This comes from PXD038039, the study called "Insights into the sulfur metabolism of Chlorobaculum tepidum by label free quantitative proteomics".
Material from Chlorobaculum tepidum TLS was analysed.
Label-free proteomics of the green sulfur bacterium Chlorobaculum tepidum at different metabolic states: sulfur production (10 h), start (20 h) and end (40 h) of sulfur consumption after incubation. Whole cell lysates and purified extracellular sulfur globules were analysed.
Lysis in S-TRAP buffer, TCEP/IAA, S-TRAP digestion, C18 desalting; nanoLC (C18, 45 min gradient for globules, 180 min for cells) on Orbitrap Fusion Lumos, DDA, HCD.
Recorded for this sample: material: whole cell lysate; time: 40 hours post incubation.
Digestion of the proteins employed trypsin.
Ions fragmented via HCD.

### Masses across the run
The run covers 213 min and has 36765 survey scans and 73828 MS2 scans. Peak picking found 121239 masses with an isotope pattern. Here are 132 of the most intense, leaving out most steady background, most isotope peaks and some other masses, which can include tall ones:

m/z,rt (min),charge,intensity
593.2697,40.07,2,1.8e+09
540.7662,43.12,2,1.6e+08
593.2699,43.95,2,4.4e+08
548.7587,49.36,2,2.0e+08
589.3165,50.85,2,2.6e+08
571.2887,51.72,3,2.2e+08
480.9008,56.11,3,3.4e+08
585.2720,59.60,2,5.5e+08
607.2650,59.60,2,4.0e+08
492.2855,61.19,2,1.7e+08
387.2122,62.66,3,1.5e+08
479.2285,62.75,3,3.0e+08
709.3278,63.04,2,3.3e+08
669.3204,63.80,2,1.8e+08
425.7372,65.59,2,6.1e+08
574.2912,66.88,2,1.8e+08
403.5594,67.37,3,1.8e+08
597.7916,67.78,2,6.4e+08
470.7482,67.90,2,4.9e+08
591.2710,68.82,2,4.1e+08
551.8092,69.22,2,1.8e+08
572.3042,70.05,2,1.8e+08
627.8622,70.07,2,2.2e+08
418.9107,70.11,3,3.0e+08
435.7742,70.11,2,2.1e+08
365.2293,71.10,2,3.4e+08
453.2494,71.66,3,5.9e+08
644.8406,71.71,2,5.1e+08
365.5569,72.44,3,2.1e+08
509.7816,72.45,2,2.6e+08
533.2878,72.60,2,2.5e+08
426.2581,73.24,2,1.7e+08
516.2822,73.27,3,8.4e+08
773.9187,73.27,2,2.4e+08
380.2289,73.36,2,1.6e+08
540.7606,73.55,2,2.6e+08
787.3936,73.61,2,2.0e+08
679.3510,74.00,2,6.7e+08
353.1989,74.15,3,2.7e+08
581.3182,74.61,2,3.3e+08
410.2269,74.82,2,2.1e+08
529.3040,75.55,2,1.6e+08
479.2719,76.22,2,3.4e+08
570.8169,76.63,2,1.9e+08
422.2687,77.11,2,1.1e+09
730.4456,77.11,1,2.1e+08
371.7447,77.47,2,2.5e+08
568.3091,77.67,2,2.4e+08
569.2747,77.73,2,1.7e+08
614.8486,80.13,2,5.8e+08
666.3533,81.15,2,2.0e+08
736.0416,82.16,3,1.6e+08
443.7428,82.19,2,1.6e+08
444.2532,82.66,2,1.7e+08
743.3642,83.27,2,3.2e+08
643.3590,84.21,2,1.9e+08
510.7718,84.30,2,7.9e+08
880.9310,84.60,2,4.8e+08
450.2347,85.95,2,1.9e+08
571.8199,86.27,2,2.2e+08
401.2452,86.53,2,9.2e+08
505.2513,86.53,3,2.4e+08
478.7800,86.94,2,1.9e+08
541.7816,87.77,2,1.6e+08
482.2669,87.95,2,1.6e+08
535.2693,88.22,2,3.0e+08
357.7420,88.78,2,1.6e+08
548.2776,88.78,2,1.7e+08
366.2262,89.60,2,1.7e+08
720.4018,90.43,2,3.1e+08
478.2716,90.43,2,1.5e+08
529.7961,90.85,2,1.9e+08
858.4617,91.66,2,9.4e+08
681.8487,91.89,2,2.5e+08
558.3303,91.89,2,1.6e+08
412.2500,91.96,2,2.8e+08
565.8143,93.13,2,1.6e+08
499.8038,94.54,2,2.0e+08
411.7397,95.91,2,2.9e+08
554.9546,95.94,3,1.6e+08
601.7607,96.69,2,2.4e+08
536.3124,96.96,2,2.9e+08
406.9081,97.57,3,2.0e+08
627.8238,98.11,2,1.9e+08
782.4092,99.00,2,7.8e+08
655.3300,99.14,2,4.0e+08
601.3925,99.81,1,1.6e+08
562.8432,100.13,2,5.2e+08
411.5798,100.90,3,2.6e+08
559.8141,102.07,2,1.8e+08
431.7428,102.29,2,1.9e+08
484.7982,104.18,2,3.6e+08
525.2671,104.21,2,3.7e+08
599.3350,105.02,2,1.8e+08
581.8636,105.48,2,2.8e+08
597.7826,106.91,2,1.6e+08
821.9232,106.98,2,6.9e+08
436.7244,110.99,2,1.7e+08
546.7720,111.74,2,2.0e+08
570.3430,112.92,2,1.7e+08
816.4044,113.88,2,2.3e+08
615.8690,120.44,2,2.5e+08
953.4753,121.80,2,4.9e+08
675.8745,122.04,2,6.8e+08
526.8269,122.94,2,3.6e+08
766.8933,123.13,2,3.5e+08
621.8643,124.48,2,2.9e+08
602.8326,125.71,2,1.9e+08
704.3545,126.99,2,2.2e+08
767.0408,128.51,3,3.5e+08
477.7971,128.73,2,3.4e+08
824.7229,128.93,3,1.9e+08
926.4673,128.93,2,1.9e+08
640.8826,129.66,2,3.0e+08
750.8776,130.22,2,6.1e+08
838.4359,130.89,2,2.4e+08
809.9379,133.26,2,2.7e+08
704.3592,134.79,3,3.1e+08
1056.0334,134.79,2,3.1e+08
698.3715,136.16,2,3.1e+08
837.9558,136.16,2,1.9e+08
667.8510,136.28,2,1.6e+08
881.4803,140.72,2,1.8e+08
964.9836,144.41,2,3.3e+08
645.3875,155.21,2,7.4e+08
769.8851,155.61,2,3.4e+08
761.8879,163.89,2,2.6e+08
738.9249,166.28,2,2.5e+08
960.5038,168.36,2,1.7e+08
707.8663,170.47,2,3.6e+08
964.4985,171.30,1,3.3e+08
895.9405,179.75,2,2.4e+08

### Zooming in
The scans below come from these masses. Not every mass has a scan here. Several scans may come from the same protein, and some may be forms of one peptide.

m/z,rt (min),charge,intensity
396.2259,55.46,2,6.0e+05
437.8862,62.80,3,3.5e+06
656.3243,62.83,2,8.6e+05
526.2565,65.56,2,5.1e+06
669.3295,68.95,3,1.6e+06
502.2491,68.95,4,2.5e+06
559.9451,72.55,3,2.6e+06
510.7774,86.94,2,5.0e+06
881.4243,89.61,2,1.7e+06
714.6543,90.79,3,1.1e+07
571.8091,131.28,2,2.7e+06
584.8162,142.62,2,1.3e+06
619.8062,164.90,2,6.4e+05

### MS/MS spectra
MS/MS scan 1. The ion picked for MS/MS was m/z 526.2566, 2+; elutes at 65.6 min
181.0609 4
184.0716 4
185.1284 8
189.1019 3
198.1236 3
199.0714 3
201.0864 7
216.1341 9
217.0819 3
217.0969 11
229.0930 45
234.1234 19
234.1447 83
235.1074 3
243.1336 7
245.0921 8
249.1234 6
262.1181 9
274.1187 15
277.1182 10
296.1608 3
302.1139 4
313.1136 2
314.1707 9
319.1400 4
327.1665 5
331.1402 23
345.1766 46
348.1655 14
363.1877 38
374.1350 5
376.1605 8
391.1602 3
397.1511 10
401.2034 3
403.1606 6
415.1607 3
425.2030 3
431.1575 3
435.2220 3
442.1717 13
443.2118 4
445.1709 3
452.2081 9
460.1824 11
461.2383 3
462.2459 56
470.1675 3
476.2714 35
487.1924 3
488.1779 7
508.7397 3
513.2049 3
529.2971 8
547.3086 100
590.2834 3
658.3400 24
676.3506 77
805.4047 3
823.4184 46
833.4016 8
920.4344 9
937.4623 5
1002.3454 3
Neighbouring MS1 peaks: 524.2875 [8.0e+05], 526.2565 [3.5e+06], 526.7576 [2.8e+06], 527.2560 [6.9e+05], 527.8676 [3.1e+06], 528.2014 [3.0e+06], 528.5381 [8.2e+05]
Ions assigned:
* 234.1447 = y2
* 363.1877 = y3
* 476.2714 = y4
* 547.3086 = y5
* 676.3506 = y6
* 823.4184 = y7
* 937.4623 = y8
* 229.0930 = b3
* 376.1605 = b4
* 216.1341 = y2-H2O
* 345.1766 = y3-H2O
* 529.2971 = y5-H2O
* 658.3400 = y6-H2O
* 805.4047 = y7-H2O
* 920.4344 = y8-NH3
* 487.1924 = b5-H2O
* 488.1779 = b5-NH3
* 348.1655 = a4
* 185.1284 = int. AL
* 199.0714 = int. ES-H2O
* 201.0864 = int. EA
* 217.0819 = int. ES
* 234.1234 = int. NF-CO
* 243.1336 = int. LE
* 249.1234 = int. FE-CO
* 262.1181 = int. NF
* 277.1182 = int. FE
* 296.1608 = int. EAL-H2O
* 314.1707 = int. EAL
* 319.1400 = int. GNF
* 391.1602 = int. NFE
* 401.2034 = int. ALES
* 443.2118 = int. EALE
* 461.2383 = int. FEAL
Interpretation: GGNFEALESK, probability 0.99
Source protein: Prephenate dehydrogenase (tyrA, Q8KG84)

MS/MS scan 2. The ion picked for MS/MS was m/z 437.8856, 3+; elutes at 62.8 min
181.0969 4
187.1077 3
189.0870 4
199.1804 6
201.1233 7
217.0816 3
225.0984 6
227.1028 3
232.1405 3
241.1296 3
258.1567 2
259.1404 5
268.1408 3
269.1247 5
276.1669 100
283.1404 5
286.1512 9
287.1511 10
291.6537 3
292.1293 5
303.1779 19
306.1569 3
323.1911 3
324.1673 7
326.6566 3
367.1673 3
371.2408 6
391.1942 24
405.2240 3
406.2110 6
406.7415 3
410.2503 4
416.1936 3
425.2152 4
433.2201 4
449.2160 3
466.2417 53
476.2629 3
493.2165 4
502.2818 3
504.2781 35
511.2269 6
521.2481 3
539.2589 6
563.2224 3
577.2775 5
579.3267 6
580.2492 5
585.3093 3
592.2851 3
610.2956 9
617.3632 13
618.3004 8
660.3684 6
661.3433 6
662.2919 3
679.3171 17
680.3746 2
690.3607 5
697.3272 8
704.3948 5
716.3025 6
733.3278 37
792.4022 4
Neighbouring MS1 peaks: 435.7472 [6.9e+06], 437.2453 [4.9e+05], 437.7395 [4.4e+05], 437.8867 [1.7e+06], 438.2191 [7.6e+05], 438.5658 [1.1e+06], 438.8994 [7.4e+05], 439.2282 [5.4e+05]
Ions assigned:
* 303.1779 = y2
* 466.2417 = y3
* 579.3267 = y4
* 433.2201 = b3
* 618.3004 = b5
* 733.3278 = b6
* 367.1673 = b6++
* 286.1512 = y2-NH3
* 449.2160 = y3-NH3
* 287.1511 = b2-NH3
* 416.1936 = b3-NH3
* 716.3025 = b6-NH3
* 405.2240 = a3
Interpretation: FREANDLYQR, probability 0.99
Source protein: Prephenate dehydrogenase (tyrA, Q8KG84)
Another precursor seems to contribute: VSHTNASILDTR/3 at m/z 438.57, with b2 187.1077, y2 276.1669, b3 324.1673, y3 391.1942, b4 425.2152, y4 504.2781, b5 539.2589, b6 610.2956, y5 617.3632, b7 697.3272, y6 704.3948

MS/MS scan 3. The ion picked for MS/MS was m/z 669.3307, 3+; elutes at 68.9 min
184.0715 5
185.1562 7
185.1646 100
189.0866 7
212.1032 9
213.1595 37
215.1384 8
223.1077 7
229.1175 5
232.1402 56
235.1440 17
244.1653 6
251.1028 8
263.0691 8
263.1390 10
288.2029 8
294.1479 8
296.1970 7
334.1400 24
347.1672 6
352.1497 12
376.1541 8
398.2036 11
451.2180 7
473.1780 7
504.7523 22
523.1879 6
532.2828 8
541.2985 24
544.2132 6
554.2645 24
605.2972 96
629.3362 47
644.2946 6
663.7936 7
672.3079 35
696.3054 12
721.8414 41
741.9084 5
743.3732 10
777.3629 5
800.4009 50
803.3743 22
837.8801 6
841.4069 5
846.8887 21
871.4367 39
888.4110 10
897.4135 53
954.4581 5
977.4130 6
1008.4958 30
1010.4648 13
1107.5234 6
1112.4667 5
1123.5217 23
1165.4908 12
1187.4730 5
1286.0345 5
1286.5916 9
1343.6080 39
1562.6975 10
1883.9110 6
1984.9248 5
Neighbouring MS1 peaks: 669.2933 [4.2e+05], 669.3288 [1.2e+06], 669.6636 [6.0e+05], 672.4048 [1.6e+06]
Ions assigned:
* 232.1402 = y2
* 347.1672 = y3
* 532.2828 = y5
* 629.3362 = y6
* 743.3732 = y7
* 800.4009 = y8
* 871.4367 = y9
* 1008.4958 = y10
* 504.7523 = y10++
* 1123.5217 = y11
* 1286.5916 = y12
* 1343.6080 = y13
* 672.3079 = y13++
* 721.8414 = y14++
* 803.3743 = y15++
* 846.8887 = y16++
* 897.4135 = y17++
* 213.1595 = b2
* 663.7936 = y13-NH3++
* 837.8801 = y16-H2O++
* 888.4110 = y17-H2O++
* 296.1970 = b3-H2O
* 185.1646 = a2
* 189.0866 = int. TS
* 212.1032 = int. NP
* 215.1384 = int. IT
* 223.1077 = int. SY-CO
* 235.1440 = int. YV-CO
* 251.1028 = int. SY
* 263.1390 = int. YV
* 334.1400 = int. TSY-H2O
* 352.1497 = int. TSY
* 398.2036 = int. PGKD
* 451.2180 = int. TSYV
* 473.1780 = int. GYDH
Interpretation: VITSYVGYDHAGNPGKDGR, probability 0.99
Source protein: site-specific DNA-methyltransferase (adenine-specific) (CT1160, Q8KD94)

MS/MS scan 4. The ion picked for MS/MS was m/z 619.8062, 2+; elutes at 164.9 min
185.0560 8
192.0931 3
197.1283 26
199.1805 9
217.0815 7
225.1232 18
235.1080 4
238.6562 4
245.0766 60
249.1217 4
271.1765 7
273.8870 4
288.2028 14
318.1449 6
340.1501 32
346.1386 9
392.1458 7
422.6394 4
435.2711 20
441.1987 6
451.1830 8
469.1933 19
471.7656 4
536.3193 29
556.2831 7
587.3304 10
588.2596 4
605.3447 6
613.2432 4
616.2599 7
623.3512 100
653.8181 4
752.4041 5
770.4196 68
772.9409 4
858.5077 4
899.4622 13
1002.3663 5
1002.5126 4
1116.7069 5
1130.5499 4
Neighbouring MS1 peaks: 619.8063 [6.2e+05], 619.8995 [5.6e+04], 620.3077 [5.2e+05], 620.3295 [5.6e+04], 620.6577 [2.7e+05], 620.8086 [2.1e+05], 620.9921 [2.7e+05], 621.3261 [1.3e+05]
Ions assigned:
* 288.2028 = y2
* 435.2711 = y3
* 536.3193 = y4
* 623.3512 = y5
* 770.4196 = y6
* 899.4622 = y7
* 225.1232 = b2
* 340.1501 = b3
* 469.1933 = b4
* 616.2599 = b5
* 271.1765 = y2-NH3
* 605.3447 = y5-H2O
* 752.4041 = y6-H2O
* 451.1830 = b4-H2O
* 197.1283 = a2
* 441.1987 = a4
* 217.0815 = int. DE-CO
* 235.1080 = int. FS
* 245.0766 = int. DE
* 249.1217 = int. TF
* 392.1458 = int. DEF
Interpretation: (pyro)-QLDEFSTFIR, probability 0.99
Source protein: site-specific DNA-methyltransferase (adenine-specific) (CT1160, Q8KD94)

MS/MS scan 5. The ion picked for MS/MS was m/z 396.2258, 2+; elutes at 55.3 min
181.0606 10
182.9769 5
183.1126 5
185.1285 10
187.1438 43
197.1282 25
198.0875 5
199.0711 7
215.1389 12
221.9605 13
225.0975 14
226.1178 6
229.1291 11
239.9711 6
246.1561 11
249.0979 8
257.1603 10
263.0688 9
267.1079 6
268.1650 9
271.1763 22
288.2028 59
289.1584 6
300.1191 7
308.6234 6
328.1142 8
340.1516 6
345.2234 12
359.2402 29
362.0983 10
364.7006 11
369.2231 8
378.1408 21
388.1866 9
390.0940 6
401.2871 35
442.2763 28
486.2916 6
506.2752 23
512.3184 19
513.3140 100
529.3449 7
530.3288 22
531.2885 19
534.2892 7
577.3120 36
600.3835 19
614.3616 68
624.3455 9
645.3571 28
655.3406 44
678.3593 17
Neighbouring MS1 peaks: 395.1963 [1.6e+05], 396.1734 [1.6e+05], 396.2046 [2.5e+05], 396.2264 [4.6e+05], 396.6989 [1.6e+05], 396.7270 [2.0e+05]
Ions assigned:
* 246.1561 = y2
* 359.2402 = y3
* 506.2752 = y4
* 577.3120 = y5
* 289.1584 = y5++
* 678.3593 = y6
* 215.1389 = b2
* 229.1291 = y2-NH3
* 442.2763 = y4-CH4SO
* 513.3140 = y5-CH4SO
* 257.1603 = y5-CH4SO++
* 614.3616 = y6-CH4SO
* 197.1282 = b2-H2O
* 268.1650 = b3-H2O
* 187.1438 = a2
Interpretation: LTAM(ox)LAR, probability 0.99
Source protein: site-specific DNA-methyltransferase (adenine-specific) (CT1160, Q8KD94)

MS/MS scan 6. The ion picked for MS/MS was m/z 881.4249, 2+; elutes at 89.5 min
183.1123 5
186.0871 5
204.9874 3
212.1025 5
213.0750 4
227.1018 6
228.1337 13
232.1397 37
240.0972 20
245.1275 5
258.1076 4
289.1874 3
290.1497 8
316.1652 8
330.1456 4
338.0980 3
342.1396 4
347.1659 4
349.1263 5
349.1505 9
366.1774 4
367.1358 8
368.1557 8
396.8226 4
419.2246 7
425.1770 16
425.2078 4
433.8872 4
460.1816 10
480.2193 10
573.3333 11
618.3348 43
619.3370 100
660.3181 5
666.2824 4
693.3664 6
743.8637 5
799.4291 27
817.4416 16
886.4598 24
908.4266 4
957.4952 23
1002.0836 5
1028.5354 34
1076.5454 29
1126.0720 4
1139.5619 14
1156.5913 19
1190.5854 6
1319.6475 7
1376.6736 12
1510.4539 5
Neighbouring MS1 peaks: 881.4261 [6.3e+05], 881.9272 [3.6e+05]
Ions assigned:
* 232.1397 = y2
* 347.1659 = y3
* 573.3333 = y5
* 799.4291 = y7
* 886.4598 = y8
* 957.4952 = y9
* 1028.5354 = y10
* 1156.5913 = y11
* 1319.6475 = y12
* 1376.6736 = y13
* 258.1076 = b2
* 1139.5619 = y11-NH3
* 743.8637 = y14-H2O++
* 240.0972 = b2-H2O
* 368.1557 = b3-H2O
* 425.1770 = b4-H2O
* 186.0871 = int. QG
* 227.1018 = int. PE
* 349.1505 = int. QGY
Interpretation: EQQGYQAASPELLDGR, probability 0.99
Source protein: Prephenate dehydrogenase (tyrA, Q8KG84)

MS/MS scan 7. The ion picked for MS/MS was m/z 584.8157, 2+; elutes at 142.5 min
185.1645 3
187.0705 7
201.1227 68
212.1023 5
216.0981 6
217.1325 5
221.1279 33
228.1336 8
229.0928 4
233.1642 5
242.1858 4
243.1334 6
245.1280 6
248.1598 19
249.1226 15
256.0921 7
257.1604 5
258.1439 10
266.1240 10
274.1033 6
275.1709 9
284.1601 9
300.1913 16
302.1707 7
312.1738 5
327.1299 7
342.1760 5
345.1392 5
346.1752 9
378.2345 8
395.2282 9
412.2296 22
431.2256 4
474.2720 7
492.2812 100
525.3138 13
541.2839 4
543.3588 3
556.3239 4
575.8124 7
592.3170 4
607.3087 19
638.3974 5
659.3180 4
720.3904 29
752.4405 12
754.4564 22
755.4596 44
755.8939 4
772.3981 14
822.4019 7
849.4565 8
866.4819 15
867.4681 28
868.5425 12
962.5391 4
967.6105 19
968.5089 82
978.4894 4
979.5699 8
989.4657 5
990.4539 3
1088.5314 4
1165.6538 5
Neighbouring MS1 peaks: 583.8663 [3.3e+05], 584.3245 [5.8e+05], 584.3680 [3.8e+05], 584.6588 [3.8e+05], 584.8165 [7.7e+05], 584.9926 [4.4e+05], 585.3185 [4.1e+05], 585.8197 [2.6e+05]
Ions assigned:
* 248.1598 = y2
* 395.2282 = y3
* 492.2812 = y4
* 607.3087 = y5
* 720.3904 = y6
* 867.4681 = y7
* 968.5089 = y8
* 201.1227 = b2
* 302.1707 = b3
* 474.2720 = y4-H2O
* 849.4565 = y7-H2O
* 284.1601 = b3-H2O
* 431.2256 = b4-H2O
* 575.8124 = p-H2O++
* 217.1325 = int. PF-CO
* 221.1279 = int. TF-CO
* 245.1280 = int. PF
* 249.1226 = int. TF
* 346.1752 = int. PFT
Interpretation: TVTFLDPFTK, probability 0.99
Source protein: site-specific DNA-methyltransferase (adenine-specific) (CT1160, Q8KD94)
Another precursor seems to contribute: LKADSAWLNNLLHQK/3 at m/z 584.33, with b2 242.1858, y2 275.1709, y3 412.2296, y4 525.3138, y5 638.3974, y6 752.4405, b7 772.3981, y7 866.4819, y8 979.5699, y9 1165.6538

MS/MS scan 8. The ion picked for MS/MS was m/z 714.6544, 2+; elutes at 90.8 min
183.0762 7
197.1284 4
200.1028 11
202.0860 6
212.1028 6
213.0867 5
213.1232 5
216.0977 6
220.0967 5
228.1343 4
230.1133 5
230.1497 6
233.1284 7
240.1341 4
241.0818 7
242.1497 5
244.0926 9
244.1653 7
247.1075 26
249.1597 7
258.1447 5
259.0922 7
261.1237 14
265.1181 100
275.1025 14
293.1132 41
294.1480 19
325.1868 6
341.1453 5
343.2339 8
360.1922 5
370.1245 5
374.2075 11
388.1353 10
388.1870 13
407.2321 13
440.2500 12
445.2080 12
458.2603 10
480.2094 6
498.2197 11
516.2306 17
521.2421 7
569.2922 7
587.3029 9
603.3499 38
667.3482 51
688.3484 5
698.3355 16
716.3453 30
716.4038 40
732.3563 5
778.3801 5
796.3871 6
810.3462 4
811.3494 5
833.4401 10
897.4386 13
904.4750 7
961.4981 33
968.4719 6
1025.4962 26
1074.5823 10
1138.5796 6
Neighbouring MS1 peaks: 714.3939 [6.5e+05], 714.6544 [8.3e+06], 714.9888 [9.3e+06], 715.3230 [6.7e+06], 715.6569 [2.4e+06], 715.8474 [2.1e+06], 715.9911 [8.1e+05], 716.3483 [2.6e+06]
Ions assigned: none made
Interpretation: unidentified

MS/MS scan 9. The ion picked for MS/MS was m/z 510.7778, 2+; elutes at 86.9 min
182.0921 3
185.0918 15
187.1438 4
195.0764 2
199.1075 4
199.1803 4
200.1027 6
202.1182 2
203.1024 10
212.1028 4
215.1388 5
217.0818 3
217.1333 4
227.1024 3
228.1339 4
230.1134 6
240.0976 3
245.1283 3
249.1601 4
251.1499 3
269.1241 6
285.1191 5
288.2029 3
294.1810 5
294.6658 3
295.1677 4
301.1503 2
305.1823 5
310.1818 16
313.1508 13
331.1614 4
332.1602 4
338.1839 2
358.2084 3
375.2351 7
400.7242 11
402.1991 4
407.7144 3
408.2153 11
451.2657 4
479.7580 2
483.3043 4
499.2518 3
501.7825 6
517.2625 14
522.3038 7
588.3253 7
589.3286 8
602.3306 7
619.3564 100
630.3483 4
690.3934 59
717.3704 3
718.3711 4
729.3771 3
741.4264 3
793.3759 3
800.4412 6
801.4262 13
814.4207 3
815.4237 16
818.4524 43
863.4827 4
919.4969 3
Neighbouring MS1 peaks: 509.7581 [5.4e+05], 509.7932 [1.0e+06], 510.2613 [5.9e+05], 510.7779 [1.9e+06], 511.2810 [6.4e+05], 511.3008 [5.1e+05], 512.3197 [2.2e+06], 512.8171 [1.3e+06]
Ions assigned:
* 288.2029 = y2
* 375.2351 = y3
* 522.3038 = y4
* 619.3564 = y5
* 310.1818 = y5++
* 690.3934 = y6
* 818.4524 = y7
* 919.4969 = y8
* 203.1024 = b2
* 331.1614 = b3
* 402.1991 = b4
* 499.2518 = b5
* 358.2084 = y3-NH3
* 602.3306 = y5-NH3
* 800.4412 = y7-H2O
* 801.4262 = y7-NH3
* 400.7242 = y7-H2O++
* 185.0918 = b2-H2O
* 313.1508 = b3-H2O
* 200.1027 = int. QA
* 202.1182 = int. TQ-CO
* 212.1028 = int. TQ-H2O
* 217.1333 = int. PF-CO
* 230.1134 = int. TQ
* 245.1283 = int. PF
* 301.1503 = int. TQA
* 332.1602 = int. PFS
Interpretation: TTQAPFSLR, probability 0.99
Source protein: site-specific DNA-methyltransferase (adenine-specific) (CT1160, Q8KD94)

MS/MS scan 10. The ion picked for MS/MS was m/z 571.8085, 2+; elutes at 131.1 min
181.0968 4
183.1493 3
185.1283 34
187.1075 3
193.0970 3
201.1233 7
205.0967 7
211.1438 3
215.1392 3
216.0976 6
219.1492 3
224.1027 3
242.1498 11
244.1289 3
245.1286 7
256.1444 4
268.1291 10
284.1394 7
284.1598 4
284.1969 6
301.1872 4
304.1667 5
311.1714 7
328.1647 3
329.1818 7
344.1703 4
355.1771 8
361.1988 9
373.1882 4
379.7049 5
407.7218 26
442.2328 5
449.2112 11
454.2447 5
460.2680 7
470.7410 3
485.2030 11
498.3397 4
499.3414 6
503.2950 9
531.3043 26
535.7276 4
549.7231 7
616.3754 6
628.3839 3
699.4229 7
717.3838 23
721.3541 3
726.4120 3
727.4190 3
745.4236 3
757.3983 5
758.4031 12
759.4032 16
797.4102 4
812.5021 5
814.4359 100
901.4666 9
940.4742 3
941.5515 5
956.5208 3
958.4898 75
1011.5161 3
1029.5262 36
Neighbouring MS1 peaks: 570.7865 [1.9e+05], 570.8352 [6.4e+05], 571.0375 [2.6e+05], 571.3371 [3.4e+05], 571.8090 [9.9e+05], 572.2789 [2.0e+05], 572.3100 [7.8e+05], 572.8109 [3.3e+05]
Ions assigned:
* 361.1988 = y2
* 460.2680 = y3
* 531.3043 = y4
* 717.3838 = y5
* 814.4359 = y6
* 407.7218 = y6++
* 901.4666 = y7
* 958.4898 = y8
* 1029.5262 = y9
* 185.1283 = b2
* 242.1498 = b3
* 329.1818 = b4
* 344.1703 = y2-NH3
* 797.4102 = y6-NH3
* 442.2328 = y7-H2O++
* 940.4742 = y8-H2O
* 470.7410 = y8-H2O++
* 1011.5161 = y9-H2O
* 311.1714 = b4-H2O
* 301.1872 = a4
* 216.0976 = int. AGS
* 256.1444 = int. PW-CO
* 284.1394 = int. PW
* 355.1771 = int. PWA
* 454.2447 = int. PWAV
Interpretation: LAGSPWAVWR, probability 0.99
Source protein: Prephenate dehydrogenase (tyrA, Q8KG84)

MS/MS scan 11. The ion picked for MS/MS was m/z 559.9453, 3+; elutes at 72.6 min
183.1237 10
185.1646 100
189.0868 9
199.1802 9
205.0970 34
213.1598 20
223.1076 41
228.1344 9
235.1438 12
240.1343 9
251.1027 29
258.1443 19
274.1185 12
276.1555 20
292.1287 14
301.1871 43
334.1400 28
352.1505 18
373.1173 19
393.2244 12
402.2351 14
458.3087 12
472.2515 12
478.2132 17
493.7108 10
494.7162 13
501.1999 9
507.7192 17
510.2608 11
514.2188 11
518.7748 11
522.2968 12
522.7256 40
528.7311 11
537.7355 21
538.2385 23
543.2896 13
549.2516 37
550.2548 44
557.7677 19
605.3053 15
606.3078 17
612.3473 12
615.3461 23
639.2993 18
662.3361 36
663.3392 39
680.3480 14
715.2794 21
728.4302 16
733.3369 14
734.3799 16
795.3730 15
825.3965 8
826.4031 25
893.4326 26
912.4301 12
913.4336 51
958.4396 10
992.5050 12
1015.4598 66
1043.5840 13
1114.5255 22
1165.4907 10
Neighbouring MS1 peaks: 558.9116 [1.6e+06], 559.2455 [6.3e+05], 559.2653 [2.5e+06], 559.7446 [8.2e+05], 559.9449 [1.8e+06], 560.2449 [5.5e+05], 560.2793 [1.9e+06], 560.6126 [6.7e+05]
Against scan 3, this peptide measures about 328.16 Da lighter. The peaks in common include scan 3's b2. Moved by the same mass: scan 3's y6 to 301.1871 (y3 here), y8 to 472.2515 (y5 here), y9 to 543.2896 (y6 here), y10 to 680.3480 (y7 here), y11 to 795.3730 (y8 here).
Ions assigned:
* 301.1871 = y3
* 472.2515 = y5
* 543.2896 = y6
* 680.3480 = y7
* 795.3730 = y8
* 958.4396 = y9
* 1015.4598 = y10
* 1114.5255 = y11
* 557.7677 = y11++
* 639.2993 = y12++
* 733.3369 = y14++
* 213.1598 = b2
* 549.2516 = y11-NH3++
* 185.1646 = a2
* 334.1400 = int. TSY-H2O
* 352.1505 = int. TSY
Interpretation: VITSYVGYDHAGNPGK, probability 0.99
Source protein: site-specific DNA-methyltransferase (adenine-specific) (CT1160, Q8KD94)
Another precursor seems to contribute: GFSYIASDEK/2 at m/z 558.76, with b2 205.0970, y2 276.1555, b3 292.1287, y4 478.2132, y6 662.3361, y7 825.3965, y8 912.4301

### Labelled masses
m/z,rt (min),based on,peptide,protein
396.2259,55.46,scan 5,LTAM(ox)LAR,site-specific DNA-methyltransferase (adenine-specific) (Q8KD94)
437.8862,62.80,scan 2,FREANDLYQR,tyrA
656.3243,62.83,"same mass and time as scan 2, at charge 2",FREANDLYQR,tyrA
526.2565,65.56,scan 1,GGNFEALESK,tyrA
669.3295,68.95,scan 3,VITSYVGYDHAGNPGKDGR,site-specific DNA-methyltransferase (adenine-specific) (Q8KD94)
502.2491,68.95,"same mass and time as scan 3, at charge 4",VITSYVGYDHAGNPGKDGR,site-specific DNA-methyltransferase (adenine-specific) (Q8KD94)
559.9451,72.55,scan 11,VITSYVGYDHAGNPGK,site-specific DNA-methyltransferase (adenine-specific) (Q8KD94)
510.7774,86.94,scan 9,TTQAPFSLR,site-specific DNA-methyltransferase (adenine-specific) (Q8KD94)
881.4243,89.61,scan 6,EQQGYQAASPELLDGR,tyrA
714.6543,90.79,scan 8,unlabelled,-
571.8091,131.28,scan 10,LAGSPWAVWR,tyrA
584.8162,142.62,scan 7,TVTFLDPFTK,site-specific DNA-methyltransferase (adenine-specific) (Q8KD94)
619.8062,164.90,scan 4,(pyro)-QLDEFSTFIR,site-specific DNA-methyltransferase (adenine-specific) (Q8KD94)

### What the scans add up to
- Scans 1, 2, 6 and 10: 4 peptides of Prephenate dehydrogenase (tyrA, Q8KG84). These scans cover residues 131-146, 223-232 and 262-281 of its 288 residues.
- Scans 3, 4, 5, 7, 9 and 11: 6 peptides of site-specific DNA-methyltransferase (adenine-specific) (CT1160, Q8KD94). These scans cover residues 2-10, 60-69, 112-118, 319-328 and 399-417 of its 524 residues.